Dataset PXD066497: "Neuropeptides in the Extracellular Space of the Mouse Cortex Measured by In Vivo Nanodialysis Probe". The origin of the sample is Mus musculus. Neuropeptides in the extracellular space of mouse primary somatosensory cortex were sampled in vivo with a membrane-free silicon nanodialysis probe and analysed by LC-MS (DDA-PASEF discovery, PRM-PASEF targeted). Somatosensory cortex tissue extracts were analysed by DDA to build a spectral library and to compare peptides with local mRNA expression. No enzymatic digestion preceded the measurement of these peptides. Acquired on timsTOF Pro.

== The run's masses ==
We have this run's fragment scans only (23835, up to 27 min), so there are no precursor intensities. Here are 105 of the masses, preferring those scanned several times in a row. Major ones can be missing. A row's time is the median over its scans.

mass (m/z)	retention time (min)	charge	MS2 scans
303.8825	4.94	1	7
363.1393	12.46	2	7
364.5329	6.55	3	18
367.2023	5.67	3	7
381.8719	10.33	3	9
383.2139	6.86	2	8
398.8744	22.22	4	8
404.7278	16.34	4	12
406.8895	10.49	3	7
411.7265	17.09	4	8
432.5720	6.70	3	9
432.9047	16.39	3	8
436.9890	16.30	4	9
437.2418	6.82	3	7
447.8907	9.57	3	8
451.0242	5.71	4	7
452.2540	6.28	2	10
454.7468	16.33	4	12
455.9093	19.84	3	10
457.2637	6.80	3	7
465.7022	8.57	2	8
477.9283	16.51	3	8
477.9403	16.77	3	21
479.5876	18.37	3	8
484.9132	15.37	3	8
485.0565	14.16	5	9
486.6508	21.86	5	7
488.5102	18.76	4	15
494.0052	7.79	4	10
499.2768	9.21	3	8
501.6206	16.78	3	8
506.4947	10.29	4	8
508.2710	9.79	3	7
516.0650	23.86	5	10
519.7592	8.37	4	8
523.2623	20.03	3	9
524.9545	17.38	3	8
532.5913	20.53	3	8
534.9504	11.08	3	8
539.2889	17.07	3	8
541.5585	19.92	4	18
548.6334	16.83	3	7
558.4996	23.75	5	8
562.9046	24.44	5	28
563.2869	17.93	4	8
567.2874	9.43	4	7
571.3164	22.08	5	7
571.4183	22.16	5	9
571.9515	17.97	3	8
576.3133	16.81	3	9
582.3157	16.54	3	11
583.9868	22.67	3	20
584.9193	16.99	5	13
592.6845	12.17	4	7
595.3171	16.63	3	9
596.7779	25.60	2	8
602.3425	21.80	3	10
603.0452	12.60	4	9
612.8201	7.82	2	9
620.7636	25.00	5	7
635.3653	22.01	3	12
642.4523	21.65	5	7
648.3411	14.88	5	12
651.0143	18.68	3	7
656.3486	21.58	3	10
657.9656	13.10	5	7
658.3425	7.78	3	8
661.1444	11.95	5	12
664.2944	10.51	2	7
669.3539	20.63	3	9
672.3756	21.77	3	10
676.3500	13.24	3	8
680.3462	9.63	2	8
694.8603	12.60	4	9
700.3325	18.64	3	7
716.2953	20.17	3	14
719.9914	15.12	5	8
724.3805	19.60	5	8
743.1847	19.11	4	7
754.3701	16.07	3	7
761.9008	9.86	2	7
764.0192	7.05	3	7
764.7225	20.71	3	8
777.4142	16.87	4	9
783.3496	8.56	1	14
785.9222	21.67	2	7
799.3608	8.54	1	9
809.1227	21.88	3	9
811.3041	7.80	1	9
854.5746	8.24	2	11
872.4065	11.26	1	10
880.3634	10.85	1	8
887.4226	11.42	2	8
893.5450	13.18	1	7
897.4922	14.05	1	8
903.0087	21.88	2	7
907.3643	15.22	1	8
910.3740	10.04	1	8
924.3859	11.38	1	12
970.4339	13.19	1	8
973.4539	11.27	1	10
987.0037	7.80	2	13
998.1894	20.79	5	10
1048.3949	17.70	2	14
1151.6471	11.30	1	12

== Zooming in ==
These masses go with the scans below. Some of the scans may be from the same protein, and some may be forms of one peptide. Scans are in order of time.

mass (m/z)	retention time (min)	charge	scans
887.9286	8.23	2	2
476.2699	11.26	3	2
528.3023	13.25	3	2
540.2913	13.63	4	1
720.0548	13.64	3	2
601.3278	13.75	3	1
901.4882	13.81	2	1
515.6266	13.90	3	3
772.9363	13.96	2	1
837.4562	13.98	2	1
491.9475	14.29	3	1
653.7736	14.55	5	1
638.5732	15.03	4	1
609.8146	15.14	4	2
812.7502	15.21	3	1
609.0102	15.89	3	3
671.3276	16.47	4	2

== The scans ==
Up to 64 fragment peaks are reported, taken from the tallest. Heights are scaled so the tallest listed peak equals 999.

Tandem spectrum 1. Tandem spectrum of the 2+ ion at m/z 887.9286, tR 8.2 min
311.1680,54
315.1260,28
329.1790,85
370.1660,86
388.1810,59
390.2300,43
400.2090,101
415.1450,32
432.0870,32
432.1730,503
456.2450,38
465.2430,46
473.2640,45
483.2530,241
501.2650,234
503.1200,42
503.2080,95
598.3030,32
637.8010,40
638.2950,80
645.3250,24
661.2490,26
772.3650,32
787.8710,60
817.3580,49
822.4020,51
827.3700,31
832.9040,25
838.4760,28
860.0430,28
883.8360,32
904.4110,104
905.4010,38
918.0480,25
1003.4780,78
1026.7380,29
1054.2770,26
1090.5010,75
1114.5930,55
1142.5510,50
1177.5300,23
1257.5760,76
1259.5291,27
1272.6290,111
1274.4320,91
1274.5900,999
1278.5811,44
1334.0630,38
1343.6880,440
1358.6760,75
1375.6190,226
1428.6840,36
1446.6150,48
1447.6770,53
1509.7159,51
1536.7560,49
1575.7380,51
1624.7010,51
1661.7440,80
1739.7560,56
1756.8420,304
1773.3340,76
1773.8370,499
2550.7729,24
Potential peptides:
1) ISQATPSSVSRGTAPSDN (99%)
Protein: NSFL1 cofactor p47 (Nsfl1c, Q9CZ44)
Explained peaks:
ion	m/z
y4	432.1730
y5	503.2080
y9	904.4110
y10	1003.4780
y11	1090.5010
y12	1177.5300
y13	1274.5900
y13++	637.8010
y14	1375.6190
y16++	787.8710
y17	1661.7440
b3	329.1790
b5	501.2650
b11	1114.5930
b13	1272.6290
b14	1343.6880
y4-NH3	415.1450
y13-NH3	1257.5760
y15-H2O	1428.6840
b3-H2O	311.1680
b5-H2O	483.2530
internal-SQAT	388.1810

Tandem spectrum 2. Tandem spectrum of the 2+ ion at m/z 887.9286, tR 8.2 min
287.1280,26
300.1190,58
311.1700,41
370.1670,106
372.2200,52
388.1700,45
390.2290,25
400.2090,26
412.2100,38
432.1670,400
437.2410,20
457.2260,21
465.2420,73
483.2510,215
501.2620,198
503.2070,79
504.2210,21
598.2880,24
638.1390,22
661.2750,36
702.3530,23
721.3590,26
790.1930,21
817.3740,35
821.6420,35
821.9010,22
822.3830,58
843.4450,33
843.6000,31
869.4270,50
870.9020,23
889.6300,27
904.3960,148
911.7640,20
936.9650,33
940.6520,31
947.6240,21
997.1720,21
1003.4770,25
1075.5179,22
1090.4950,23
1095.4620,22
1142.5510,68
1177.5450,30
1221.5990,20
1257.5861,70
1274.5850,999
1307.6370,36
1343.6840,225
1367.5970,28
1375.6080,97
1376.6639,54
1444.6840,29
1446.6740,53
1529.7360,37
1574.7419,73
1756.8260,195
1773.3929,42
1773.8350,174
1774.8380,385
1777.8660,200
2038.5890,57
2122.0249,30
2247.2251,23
The same precursor as scan 1 and at about the same time. Shared peaks include that scan's b14, y4, y5, y9, y10, y11, y12 and y13.
Potential peptides:
1) ISQATPSSVSRGTAPSDN (99%)
Protein: NSFL1 cofactor p47 (Nsfl1c, Q9CZ44)
Explained peaks:
ion	m/z
y4	432.1670
y5	503.2070
y7	661.2750
y8	817.3740
y9	904.3960
y10	1003.4770
y11	1090.4950
y12	1177.5450
y13	1274.5850
y15	1446.6740
y16	1574.7419
b4	400.2090
b5	501.2620
b14	1343.6840
b17++	821.9010
y13-NH3	1257.5861
y17-H2O++	822.3830
b3-H2O	311.1700
b5-H2O	483.2510
a4	372.2200
p	1774.8380
internal-PSD	300.1190

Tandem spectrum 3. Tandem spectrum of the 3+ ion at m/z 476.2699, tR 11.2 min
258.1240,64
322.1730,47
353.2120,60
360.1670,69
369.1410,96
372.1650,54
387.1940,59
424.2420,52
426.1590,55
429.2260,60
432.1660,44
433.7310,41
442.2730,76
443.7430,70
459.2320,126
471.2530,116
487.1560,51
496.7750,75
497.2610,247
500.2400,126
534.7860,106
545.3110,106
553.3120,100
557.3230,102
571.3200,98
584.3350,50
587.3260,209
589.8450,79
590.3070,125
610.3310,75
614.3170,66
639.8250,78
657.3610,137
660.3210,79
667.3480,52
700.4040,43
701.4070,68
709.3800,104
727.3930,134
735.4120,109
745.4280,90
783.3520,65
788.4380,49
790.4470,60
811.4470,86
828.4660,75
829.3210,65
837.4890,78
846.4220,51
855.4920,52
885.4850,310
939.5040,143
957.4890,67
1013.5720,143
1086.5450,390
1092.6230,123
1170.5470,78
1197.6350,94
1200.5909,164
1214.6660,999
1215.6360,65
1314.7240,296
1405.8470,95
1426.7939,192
Potential peptides:
1) IVKEEQLKVHGF (99%)
Protein: Eukaryotic translation initiation factor 1b (Eif1b, Q9CXU9)
Explained peaks:
ion	m/z
y3	360.1670
y4	459.2320
y5	587.3260
y6	700.4040
y7	828.4660
y9	1086.5450
y11++	657.3610
b6	727.3930
y7-NH3	811.4470
y8-H2O	939.5040
b6-H2O	709.3800
p	1426.7939

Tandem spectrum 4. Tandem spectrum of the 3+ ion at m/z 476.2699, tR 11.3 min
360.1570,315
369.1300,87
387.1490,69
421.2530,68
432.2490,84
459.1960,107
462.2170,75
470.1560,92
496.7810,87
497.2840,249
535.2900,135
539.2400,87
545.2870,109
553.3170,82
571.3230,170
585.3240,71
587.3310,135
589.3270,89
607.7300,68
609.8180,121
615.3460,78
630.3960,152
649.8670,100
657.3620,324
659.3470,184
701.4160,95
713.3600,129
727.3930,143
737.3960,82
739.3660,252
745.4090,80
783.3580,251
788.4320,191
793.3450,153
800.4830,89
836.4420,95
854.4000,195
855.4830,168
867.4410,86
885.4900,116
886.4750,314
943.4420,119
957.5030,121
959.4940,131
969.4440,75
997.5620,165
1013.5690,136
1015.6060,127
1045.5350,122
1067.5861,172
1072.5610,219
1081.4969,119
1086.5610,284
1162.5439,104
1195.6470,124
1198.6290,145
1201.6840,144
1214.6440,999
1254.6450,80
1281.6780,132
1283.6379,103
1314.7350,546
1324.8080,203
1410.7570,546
Same precursor as scan 3 and at about the same time. Shared peaks include that scan's b6, y5, y9 and y11++.
Potential peptides:
1) IVKEEQLKVHGF (99%)
Protein: Eukaryotic translation initiation factor 1b (Eif1b, Q9CXU9)
Explained peaks:
ion	m/z
y5	587.3310
y8	957.5030
y9	1086.5610
y10	1214.6440
y11++	657.3620
b6	727.3930

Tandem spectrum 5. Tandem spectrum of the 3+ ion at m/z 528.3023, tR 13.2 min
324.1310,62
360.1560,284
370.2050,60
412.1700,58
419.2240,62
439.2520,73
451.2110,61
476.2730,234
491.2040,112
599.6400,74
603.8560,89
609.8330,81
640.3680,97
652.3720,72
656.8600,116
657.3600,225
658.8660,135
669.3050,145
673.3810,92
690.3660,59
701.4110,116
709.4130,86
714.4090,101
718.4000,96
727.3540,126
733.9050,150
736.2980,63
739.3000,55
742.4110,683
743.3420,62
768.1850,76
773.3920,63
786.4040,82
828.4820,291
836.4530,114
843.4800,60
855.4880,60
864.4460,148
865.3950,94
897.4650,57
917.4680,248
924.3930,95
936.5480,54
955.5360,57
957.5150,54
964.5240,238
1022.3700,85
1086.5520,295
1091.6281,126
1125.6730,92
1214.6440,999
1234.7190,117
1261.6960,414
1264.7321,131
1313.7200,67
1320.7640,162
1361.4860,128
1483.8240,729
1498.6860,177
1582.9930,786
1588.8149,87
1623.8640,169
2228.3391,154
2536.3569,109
Compared with scan 3, the neutral mass is about 156.10 Da heavier. Recurring here: that scan's y7, y9 and y11++.
Potential peptides:
1) VGIVKEEQLKVHGF (99%)
Protein: Eukaryotic translation initiation factor 1b (Eif1b, Q9CXU9)
Explained peaks:
ion	m/z
y7	828.4820
y8	957.5150
y9	1086.5520
y10	1214.6440
y11	1313.7200
y11++	657.3600
y12+++	476.2730
y13	1483.8240
y13++	742.4110
b13++	709.4130
y13-NH3++	733.9050
b11-NH3++	603.8560

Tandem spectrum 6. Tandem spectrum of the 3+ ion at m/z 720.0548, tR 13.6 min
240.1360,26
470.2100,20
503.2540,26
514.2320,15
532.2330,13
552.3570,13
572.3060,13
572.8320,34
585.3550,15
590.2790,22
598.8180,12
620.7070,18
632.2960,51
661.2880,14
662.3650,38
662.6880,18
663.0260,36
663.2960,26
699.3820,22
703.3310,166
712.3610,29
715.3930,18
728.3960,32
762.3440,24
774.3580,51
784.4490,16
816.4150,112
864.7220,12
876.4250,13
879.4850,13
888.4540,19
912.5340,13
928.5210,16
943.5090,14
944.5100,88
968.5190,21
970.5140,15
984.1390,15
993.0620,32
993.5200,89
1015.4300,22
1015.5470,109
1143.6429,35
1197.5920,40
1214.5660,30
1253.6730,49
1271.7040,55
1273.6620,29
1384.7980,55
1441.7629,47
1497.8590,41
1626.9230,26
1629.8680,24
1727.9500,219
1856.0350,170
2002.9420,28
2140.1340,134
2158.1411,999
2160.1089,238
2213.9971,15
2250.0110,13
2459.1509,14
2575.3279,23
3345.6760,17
Potential peptides:
1) (ac)-MEKTELIQKAKLAEQAER (99%)
Protein: 14-3-3 protein theta (Ywhaq, P68254)
Explained peaks:
ion	m/z
y4	503.2540
y5	632.2960
y6	703.3310
y7	816.4150
y8	944.5100
y9	1015.5470
y10	1143.6429
y11	1271.7040
y12	1384.7980
y13	1497.8590
y14	1626.9230
y15	1727.9500
y16	1856.0350
y16++	928.5210
y17++	993.0620
y17+++	662.3650
b4	532.2330
b5	661.2880
b6	774.3580
b9++	572.3060
y11-H2O	1253.6730
b4-H2O	514.2320
b10-NH3	1197.5920
b10-H2O++	598.8180
p	2158.1411

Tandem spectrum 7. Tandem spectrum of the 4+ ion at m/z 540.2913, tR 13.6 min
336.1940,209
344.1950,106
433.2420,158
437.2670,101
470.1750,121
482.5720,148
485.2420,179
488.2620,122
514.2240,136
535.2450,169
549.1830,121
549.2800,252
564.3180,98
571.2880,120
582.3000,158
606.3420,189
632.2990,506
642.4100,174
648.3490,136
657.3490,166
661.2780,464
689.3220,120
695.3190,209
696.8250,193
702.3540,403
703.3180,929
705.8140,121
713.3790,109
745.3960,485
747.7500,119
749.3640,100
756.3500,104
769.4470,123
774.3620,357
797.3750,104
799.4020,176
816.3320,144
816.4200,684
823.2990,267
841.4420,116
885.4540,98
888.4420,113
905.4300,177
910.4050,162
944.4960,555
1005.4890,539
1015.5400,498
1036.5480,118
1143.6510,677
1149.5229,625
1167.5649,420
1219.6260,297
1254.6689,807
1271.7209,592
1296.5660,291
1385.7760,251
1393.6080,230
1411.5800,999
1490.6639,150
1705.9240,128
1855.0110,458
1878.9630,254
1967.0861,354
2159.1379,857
Same neutral mass as scan 6, at another charge and at about the same time. The peaks in common include scan 6's b5, b6, y5, y7, y9, y10 and y11.
Potential peptides:
1) (ac)-MEKTELIQKAKLAEQAER (90%)
Protein: 14-3-3 protein theta (Ywhaq, P68254)
Explained peaks:
ion	m/z
y5	632.2990
y7	816.4200
y9	1015.5400
y10	1143.6510
y11	1271.7209
b5	661.2780
b6	774.3620
b16	1855.0110
y4-H2O	485.2420
y7-NH3	799.4020
y11-NH3	1254.6689
y17-H2O	1967.0861
b4-H2O	514.2240
b6-H2O	756.3500

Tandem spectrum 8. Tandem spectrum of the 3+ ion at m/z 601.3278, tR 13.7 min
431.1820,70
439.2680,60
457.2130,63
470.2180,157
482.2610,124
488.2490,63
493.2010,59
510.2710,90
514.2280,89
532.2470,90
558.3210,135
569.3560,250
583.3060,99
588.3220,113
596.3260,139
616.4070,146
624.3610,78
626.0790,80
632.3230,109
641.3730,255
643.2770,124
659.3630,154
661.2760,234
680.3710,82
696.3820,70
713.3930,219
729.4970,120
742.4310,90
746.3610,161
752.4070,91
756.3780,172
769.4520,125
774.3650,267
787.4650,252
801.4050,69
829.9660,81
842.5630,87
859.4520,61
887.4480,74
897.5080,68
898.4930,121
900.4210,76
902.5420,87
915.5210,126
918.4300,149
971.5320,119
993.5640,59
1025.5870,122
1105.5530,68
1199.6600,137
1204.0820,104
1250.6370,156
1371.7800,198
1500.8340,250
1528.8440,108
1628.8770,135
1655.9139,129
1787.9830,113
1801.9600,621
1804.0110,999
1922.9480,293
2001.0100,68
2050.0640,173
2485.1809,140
Relative to scan 7, the neutral mass is about 356.17 Da lighter. Shared peaks include scan 7's b5 and b6. Moved by the same mass: that scan's y9 to 659.3630 (y6 here), y10 to 787.4650 (y7 here).
Potential peptides:
1) (ac)-MEKTELIQKAKLAEQ (99%)
Protein: 14-3-3 protein theta (Ywhaq, P68254)
Explained peaks:
ion	m/z
y5	588.3220
y6	659.3630
y7	787.4650
y8	915.5210
y12	1371.7800
b4	532.2470
b5	661.2760
b6	774.3650
b7	887.4480
b14	1655.9139
y7-H2O	769.4520
y8-H2O	897.5080
y8-NH3	898.4930
b4-H2O	514.2280
b5-H2O	643.2770
a7	859.4520
p	1801.9600

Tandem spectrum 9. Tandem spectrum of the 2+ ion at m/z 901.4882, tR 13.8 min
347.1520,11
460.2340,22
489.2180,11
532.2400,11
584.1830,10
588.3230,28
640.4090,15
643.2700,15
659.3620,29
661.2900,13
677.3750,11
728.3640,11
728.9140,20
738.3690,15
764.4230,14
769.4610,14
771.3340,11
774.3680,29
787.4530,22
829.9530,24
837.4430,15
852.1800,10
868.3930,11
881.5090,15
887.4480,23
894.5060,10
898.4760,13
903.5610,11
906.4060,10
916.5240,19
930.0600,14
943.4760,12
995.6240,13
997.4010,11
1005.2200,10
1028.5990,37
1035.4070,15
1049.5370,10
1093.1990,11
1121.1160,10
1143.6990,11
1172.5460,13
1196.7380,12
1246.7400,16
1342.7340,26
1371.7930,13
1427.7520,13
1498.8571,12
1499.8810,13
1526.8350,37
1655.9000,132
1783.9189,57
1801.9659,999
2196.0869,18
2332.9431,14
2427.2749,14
The same neutral mass as scan 8, at another charge and at about the same time. The peaks in common include that scan's b5, b6, b7, b14, y5, y6, y7 and y12.
Potential peptides:
1) (ac)-MEKTELIQKAKLAEQ (99%)
Protein: 14-3-3 protein theta (Ywhaq, P68254)
Explained peaks:
ion	m/z
y3	347.1520
y4	460.2340
y5	588.3230
y6	659.3620
y7	787.4530
y9	1028.5990
y12	1371.7930
y13	1499.8810
b4	532.2400
b5	661.2900
b6	774.3680
b7	887.4480
b11	1342.7340
b13	1526.8350
b14	1655.9000
y7-H2O	769.4610
y8-NH3	898.4760
y12-H2O++	677.3750
b5-H2O	643.2700
a13	1498.8571
p	1801.9659

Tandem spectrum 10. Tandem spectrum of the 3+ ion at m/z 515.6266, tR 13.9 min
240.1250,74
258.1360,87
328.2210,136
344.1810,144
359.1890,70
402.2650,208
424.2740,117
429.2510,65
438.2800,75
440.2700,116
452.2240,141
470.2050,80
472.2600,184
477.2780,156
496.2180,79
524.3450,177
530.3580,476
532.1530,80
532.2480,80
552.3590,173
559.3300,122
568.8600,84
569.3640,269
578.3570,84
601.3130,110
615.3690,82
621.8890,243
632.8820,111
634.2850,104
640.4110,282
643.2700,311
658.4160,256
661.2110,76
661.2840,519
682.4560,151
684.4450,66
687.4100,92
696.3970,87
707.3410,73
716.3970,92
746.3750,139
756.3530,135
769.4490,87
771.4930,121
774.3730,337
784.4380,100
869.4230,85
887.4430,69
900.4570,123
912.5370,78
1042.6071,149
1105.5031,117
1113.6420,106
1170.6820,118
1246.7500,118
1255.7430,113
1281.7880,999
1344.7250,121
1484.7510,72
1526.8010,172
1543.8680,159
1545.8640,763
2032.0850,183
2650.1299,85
Relative to scan 8, the neutral mass is about 257.10 Da lighter. Shared peaks include scan 8's b4, b5, b6 and b7. Moved by the same mass: scan 8's y6 to 402.2650 (y4 here), y7 to 530.3580 (y5 here), y8 to 658.4160 (y6 here).
Potential peptides:
1) (ac)-MEKTELIQKAKLA (99%)
Protein: 14-3-3 protein theta (Ywhaq, P68254)
Explained peaks:
ion	m/z
y4	402.2650
y5	530.3580
y6	658.4160
y7	771.4930
y11++	621.8890
b4	532.2480
b5	661.2840
b6	774.3730
b7	887.4430
b5-H2O	643.2700
b6-H2O	756.3530
b7-H2O	869.4230
internal-TEL	344.1810
internal-EKT	359.1890

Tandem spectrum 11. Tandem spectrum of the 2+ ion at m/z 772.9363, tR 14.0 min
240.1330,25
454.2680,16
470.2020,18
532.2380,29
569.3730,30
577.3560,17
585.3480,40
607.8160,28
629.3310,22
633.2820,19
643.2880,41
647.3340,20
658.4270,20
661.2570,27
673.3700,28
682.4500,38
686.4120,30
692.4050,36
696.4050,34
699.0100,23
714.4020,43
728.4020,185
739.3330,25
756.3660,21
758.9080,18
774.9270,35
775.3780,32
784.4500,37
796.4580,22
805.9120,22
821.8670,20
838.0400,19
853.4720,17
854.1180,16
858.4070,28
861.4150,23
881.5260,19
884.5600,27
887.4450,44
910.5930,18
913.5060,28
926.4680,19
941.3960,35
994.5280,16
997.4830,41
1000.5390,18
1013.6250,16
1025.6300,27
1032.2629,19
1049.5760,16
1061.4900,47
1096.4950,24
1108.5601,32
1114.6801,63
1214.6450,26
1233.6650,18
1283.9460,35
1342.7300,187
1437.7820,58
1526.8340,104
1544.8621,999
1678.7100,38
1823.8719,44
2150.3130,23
The same neutral mass as scan 10, at another charge and at about the same time. Recurring here: that scan's b4, b7 and y6.
Potential peptides:
1) (ac)-MEKTELIQKAKLA (99%)
Protein: 14-3-3 protein theta (Ywhaq, P68254)
Explained peaks:
ion	m/z
y6	658.4270
y9	1013.6250
y10	1114.6801
y12++	686.4120
b4	532.2380
b7	887.4450
b10	1214.6450
b10++	607.8160
b11	1342.7300
b12++	728.4020
b5-H2O	643.2880
b6-H2O	756.3660
b8-H2O	997.4830
b12-H2O	1437.7820
p	1544.8621

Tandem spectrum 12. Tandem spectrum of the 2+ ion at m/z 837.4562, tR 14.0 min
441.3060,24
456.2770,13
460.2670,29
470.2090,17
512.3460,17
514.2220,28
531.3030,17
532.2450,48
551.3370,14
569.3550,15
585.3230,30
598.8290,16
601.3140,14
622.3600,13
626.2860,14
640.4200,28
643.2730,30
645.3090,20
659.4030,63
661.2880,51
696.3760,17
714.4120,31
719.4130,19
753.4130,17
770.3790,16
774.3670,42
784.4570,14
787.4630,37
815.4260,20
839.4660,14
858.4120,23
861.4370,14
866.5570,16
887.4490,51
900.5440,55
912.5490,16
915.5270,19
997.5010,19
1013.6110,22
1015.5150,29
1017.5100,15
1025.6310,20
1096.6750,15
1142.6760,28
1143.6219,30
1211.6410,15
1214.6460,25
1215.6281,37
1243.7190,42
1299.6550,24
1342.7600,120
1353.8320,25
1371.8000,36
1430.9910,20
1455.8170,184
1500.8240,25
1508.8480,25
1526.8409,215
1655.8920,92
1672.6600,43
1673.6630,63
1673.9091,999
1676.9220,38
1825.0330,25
Compared with scan 8, this peptide measures about 128.06 Da lighter. The peaks in common include that scan's b4, b5, b6 and b7. Shifted by that mass: that scan's y7 to 659.4030 (y6 here), y8 to 787.4630 (y7 here), y12 to 1243.7190 (y11 here).
Potential peptides:
1) (ac)-MEKTELIQKAKLAE (99%)
Protein: 14-3-3 protein theta (Ywhaq, P68254)
Explained peaks:
ion	m/z
y6	659.4030
y7	787.4630
y8	900.5440
y10	1142.6760
y11	1243.7190
y11++	622.3600
y12	1371.8000
b4	532.2450
b5	661.2880
b6	774.3670
b7	887.4490
b8	1015.5150
b9	1143.6219
b10	1214.6460
b11	1342.7600
b12	1455.8170
b13	1526.8409
y12-H2O	1353.8320
b5-H2O	643.2730
b8-H2O	997.5010
b10-H2O++	598.8290
b12-H2O++	719.4130
b13-H2O	1508.8480
p	1673.9091

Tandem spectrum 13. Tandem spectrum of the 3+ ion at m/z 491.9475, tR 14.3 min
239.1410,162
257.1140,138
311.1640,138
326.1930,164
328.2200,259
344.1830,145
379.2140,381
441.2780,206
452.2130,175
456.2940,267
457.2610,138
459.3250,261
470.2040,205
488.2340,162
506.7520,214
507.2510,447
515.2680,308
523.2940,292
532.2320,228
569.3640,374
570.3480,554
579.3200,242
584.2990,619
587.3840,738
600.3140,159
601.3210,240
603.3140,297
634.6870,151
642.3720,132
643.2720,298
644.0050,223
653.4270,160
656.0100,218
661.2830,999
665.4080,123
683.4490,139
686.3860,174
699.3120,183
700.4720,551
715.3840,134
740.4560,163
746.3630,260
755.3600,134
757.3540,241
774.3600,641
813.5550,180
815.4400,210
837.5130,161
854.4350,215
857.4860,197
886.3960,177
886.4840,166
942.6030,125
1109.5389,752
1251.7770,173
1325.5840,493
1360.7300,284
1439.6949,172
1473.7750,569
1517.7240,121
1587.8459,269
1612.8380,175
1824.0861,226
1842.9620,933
Compared with scan 10, the neutral mass is about 71.04 Da lighter. Recurring here: scan 10's b5 and b6. Shifted by that mass: that scan's y5 to 459.3250 (y4 here), y6 to 587.3840 (y5 here), y7 to 700.4720 (y6 here).
Potential peptides:
1) (ac)-MEKTELIQKAKL (90%)
Protein: 14-3-3 protein theta (Ywhaq, P68254)
Explained peaks:
ion	m/z
y4	459.3250
y5	587.3840
y6	700.4720
y7	813.5550
y8	942.6030
b5	661.2830
b6	774.3600
y6-NH3	683.4490
y11-NH3++	642.3720
b5-H2O	643.2720
b6-NH3	757.3540
internal-TEL	344.1830
internal-IQKA	441.2780
internal-QKAK	456.2940
internal-TELI	457.2610
internal-EKTE	488.2340

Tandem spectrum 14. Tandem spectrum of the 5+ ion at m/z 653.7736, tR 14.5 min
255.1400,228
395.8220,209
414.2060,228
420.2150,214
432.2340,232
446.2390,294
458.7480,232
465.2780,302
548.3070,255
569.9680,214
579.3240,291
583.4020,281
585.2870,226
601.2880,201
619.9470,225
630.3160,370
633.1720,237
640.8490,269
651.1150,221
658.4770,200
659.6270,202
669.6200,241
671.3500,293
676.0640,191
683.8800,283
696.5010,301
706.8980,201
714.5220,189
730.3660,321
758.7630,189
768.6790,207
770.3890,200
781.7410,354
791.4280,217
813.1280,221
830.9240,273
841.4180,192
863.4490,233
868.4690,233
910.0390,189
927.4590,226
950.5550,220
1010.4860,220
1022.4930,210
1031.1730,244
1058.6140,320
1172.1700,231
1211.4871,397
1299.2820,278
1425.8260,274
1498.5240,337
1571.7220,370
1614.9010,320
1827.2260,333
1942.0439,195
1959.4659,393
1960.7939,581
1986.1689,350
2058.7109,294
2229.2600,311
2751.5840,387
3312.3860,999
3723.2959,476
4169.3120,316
Potential peptides: unknown

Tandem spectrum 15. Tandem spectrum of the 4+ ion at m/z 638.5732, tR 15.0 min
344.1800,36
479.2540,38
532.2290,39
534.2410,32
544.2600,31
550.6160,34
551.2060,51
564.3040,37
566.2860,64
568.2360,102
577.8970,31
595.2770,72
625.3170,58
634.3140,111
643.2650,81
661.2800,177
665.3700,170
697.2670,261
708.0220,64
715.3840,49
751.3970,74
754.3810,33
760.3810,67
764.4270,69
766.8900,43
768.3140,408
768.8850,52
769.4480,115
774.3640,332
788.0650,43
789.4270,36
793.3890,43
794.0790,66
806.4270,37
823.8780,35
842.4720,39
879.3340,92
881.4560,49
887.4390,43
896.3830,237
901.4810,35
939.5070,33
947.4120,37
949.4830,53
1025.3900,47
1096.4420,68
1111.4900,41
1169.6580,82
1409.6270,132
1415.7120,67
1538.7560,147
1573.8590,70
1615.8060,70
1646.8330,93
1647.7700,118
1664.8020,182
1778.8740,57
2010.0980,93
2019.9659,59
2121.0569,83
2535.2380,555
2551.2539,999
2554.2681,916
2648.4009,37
Relative to scan 6, the neutral mass is about 393.12 Da heavier. Recurring here: scan 6's b4, b5 and b6. Shifted by that mass, divided by the ion's charge: scan 6's y4 to 896.3830 (y7 here), y6 to 1096.4420 (y9 here), y11 to 1664.8020 (y14 here), y15 to 2121.0569 (y18 here), y17+++ to 793.3890 (y20+++ here).
Potential peptides:
1) (ac)-MEKTELIQKAKLAEQAERYDD (99%)
Protein: 14-3-3 protein theta (Ywhaq, P68254)
Explained peaks:
ion	m/z
y4	568.2360
y5	697.2670
y6	768.3140
y7	896.3830
y8	1025.3900
y9	1096.4420
y13++	768.8850
y14	1664.8020
y18	2121.0569
y20+++	793.3890
b4	532.2290
b5	661.2800
b6	774.3640
b7	887.4390
y4-NH3	551.2060
y7-NH3	879.3340
y13-NH3++	760.3810
y14-H2O	1646.8330
y14-NH3	1647.7700
b5-H2O	643.2650
p-NH3++++	634.3140
p	2551.2539
internal-TEL	344.1800

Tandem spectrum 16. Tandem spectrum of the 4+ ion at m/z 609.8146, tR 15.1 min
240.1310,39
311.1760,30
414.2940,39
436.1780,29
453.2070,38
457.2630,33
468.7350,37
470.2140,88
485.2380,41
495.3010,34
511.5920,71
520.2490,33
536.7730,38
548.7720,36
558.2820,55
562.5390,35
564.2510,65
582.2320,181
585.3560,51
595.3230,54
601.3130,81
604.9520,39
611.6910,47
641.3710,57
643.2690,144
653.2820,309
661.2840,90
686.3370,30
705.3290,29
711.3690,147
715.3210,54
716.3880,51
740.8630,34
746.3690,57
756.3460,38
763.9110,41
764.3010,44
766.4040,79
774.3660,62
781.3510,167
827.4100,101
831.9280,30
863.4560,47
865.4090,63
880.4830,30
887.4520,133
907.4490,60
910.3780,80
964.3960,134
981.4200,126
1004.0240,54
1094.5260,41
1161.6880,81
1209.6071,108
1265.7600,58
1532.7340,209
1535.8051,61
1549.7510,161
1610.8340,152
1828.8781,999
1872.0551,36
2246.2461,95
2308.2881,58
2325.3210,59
Against scan 15, this peptide measures about 115.03 Da lighter. Shared peaks include that scan's b5, b6 and b7. Moved by the same mass, divided by the ion's charge: that scan's y4 to 453.2070 (y3 here), y6 to 653.2820 (y5 here), y7 to 781.3510 (y6 here), y9 to 981.4200 (y8 here), y13++ to 711.3690 (y12++ here).
Potential peptides:
1) (ac)-MEKTELIQKAKLAEQAERYD (99%)
Protein: 14-3-3 protein theta (Ywhaq, P68254)
Explained peaks:
ion	m/z
y3	453.2070
y5	653.2820
y6	781.3510
y7	910.3780
y8	981.4200
y12++	711.3690
y14++	831.9280
b5	661.2840
b6	774.3660
b7	887.4520
b15+++	595.3230
y3-NH3	436.1780
y8-NH3	964.3960
y13-H2O++	766.4040
b5-H2O	643.2690
b6-H2O	756.3460
a6	746.3690
internal-TELI	457.2630
internal-AERY	520.2490

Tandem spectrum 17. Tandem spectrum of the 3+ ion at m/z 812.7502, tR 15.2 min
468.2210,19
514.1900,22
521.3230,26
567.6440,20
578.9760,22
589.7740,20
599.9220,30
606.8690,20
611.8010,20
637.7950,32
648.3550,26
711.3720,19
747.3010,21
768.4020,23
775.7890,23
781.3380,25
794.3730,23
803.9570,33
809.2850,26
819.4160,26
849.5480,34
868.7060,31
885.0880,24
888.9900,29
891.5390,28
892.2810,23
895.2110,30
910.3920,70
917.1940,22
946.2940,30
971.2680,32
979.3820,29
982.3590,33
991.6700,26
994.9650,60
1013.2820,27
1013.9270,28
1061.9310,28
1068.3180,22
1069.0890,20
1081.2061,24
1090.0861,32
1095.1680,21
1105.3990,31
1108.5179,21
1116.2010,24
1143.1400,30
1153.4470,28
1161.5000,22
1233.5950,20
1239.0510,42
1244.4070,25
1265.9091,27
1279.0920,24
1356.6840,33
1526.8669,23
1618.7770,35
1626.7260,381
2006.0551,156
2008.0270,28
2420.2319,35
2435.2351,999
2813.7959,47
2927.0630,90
Same neutral mass as scan 16, in a different charge state and at about the same time. Shared peaks include scan 16's y6, y7 and y12++.
Potential peptides:
1) (ac)-MEKTELIQKAKLAEQAERYD (90%)
Protein: 14-3-3 protein theta (Ywhaq, P68254)
Explained peaks:
ion	m/z
y6	781.3380
y7	910.3920
y10++	611.8010
y12++	711.3720
y17	2006.0551
b13	1526.8669

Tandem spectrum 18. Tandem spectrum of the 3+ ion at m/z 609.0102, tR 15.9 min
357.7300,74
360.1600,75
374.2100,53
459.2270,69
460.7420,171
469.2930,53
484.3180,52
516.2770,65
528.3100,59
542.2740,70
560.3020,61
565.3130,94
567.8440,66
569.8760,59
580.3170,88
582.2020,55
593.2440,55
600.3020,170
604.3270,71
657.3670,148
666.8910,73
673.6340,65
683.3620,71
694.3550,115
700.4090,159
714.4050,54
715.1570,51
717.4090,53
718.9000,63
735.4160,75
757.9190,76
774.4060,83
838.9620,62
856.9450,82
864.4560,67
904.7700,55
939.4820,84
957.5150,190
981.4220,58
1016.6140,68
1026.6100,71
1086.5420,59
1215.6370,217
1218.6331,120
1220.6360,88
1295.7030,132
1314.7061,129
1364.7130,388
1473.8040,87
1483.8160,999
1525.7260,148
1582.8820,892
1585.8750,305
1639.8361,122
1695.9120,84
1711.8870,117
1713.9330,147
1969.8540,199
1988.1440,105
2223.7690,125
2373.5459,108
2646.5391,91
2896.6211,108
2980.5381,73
Relative to scan 5, this peptide measures about 242.12 Da heavier. Shared peaks include scan 5's y8, y9, y11++ and y13.
Potential peptides:
1) LEVGIVKEEQLKVHGF (99%)
Protein: Eukaryotic translation initiation factor 1b (Eif1b, Q9CXU9)
Explained peaks:
ion	m/z
y3	360.1600
y4	459.2270
y6	700.4090
y8	957.5150
y9	1086.5420
y11++	657.3670
y13	1483.8160
y14	1582.8820
y8-H2O	939.4820
y11-H2O	1295.7030
b14-NH3	1585.8750

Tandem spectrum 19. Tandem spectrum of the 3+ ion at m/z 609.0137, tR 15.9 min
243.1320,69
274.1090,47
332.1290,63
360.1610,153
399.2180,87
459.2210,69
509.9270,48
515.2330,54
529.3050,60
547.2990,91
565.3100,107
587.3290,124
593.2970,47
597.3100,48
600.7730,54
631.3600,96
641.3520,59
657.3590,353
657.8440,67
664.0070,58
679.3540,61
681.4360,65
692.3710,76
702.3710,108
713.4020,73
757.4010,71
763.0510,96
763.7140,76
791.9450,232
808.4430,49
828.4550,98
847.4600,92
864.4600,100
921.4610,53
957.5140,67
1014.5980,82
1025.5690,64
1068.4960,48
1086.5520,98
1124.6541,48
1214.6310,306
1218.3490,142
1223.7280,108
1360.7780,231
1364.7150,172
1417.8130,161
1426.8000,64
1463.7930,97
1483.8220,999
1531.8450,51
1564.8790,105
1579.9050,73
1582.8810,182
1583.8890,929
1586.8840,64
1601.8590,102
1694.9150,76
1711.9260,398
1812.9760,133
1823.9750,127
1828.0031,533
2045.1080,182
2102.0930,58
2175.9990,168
The same precursor as scan 18 and at about the same time. Recurring here: that scan's y3, y8, y9, y11++, y13 and y14.
Potential peptides:
1) LEVGIVKEEQLKVHGF (99%)
Protein: Eukaryotic translation initiation factor 1b (Eif1b, Q9CXU9)
Explained peaks:
ion	m/z
y3	360.1610
y5	587.3290
y7	828.4550
y8	957.5140
y9	1086.5520
y10	1214.6310
y11++	657.3590
y12	1426.8000
y13	1483.8220
y14	1582.8810
y14++	791.9450
y15	1711.9260
b2	243.1320
b4	399.2180
y14-H2O	1564.8790
y15-NH3	1694.9150
y15-H2O++	847.4600

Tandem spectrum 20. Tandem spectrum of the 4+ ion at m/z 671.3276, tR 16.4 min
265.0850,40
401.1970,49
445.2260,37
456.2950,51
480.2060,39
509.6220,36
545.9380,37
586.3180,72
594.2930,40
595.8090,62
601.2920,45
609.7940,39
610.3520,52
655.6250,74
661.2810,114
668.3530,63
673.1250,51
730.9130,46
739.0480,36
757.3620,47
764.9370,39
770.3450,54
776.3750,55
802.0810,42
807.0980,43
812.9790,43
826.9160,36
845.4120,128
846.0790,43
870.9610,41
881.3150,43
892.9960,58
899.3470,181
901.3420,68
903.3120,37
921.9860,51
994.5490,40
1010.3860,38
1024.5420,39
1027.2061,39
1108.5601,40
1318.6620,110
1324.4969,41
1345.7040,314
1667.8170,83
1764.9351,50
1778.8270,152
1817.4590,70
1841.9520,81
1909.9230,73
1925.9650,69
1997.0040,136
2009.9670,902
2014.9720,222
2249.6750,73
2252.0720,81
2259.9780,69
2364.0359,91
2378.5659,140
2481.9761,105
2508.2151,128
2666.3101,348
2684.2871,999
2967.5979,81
Compared with scan 15, this peptide measures about 131.02 Da heavier. The peaks in common include that scan's b5. Moved by the same mass: scan 15's y6 to 899.3470 (y7 here), y18 to 2252.0720 (y19 here).
Potential peptides:
1) (ac)-MEKTELIQKAKLAEQAERYDDM (90%)
Protein: 14-3-3 protein theta (Ywhaq, P68254)
Explained peaks:
ion	m/z
y2	265.0850
y7	899.3470
y13++	770.3450
y14	1667.8170
y19	2252.0720
y20++++	595.8090
b5	661.2810
b13+++	509.6220
y8-NH3	1010.3860
y15-NH3	1778.8270

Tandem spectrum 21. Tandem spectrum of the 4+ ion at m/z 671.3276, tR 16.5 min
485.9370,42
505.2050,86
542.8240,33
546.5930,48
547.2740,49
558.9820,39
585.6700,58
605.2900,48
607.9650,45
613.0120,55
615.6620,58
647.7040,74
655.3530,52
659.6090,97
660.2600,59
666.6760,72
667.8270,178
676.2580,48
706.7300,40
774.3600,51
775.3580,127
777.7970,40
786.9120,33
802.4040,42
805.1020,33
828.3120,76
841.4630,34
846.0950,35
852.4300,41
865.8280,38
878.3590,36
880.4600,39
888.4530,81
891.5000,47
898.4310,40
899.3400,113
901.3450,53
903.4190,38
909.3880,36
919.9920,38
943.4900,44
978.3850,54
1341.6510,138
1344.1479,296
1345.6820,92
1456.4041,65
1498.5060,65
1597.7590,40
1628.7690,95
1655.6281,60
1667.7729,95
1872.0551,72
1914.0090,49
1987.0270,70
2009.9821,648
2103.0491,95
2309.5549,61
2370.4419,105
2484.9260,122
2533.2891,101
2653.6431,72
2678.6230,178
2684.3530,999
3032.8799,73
Potential peptides:
1) (ac)-MEKTELIQKAKLAEQAERYDDM (90%)
Protein: 14-3-3 protein theta (Ywhaq, P68254)
Explained peaks:
ion	m/z
y6	828.3120
y7	899.3400
y14	1667.7729
y15++	898.4310
b6	774.3600
b12+++	485.9370
b21	2533.2891
y8-H2O++	505.2050

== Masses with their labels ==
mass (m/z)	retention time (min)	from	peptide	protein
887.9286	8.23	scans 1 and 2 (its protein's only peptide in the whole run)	ISQATPSSVSRGTAPSDN	Nsfl1c (rests on one peptide)
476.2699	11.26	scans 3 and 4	IVKEEQLKVHGF	Eif1b
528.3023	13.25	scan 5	VGIVKEEQLKVHGF	Eif1b
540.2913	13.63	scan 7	(ac)-MEKTELIQKAKLAEQAER	Ywhaq
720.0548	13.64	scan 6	(ac)-MEKTELIQKAKLAEQAER	Ywhaq
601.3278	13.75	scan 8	(ac)-MEKTELIQKAKLAEQ	Ywhaq
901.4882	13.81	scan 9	(ac)-MEKTELIQKAKLAEQ	Ywhaq
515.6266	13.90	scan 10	(ac)-MEKTELIQKAKLA	Ywhaq
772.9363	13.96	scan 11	(ac)-MEKTELIQKAKLA	Ywhaq
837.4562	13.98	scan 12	(ac)-MEKTELIQKAKLAE	Ywhaq
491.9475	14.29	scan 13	(ac)-MEKTELIQKAKL	Ywhaq
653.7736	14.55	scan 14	unknown	-
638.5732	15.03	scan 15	(ac)-MEKTELIQKAKLAEQAERYDD	Ywhaq
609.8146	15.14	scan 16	(ac)-MEKTELIQKAKLAEQAERYD	Ywhaq
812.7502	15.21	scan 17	(ac)-MEKTELIQKAKLAEQAERYD	Ywhaq
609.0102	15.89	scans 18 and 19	LEVGIVKEEQLKVHGF	Eif1b
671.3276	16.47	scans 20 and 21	(ac)-MEKTELIQKAKLAEQAERYDDM	Ywhaq

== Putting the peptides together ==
- Scans 3, 4, 5, 18 and 19: 3 peptides of Eukaryotic translation initiation factor 1b (Eif1b, Q9CXU9). These scans cover residues 98-113 of its 113 residues.
- Scans 6, 7, 8, 9, 10, 11, 12, 13, 15, 16, 17, 20 and 21: 8 peptides of 14-3-3 protein theta (Ywhaq, P68254). These scans cover residues 1-22 of its 245 residues.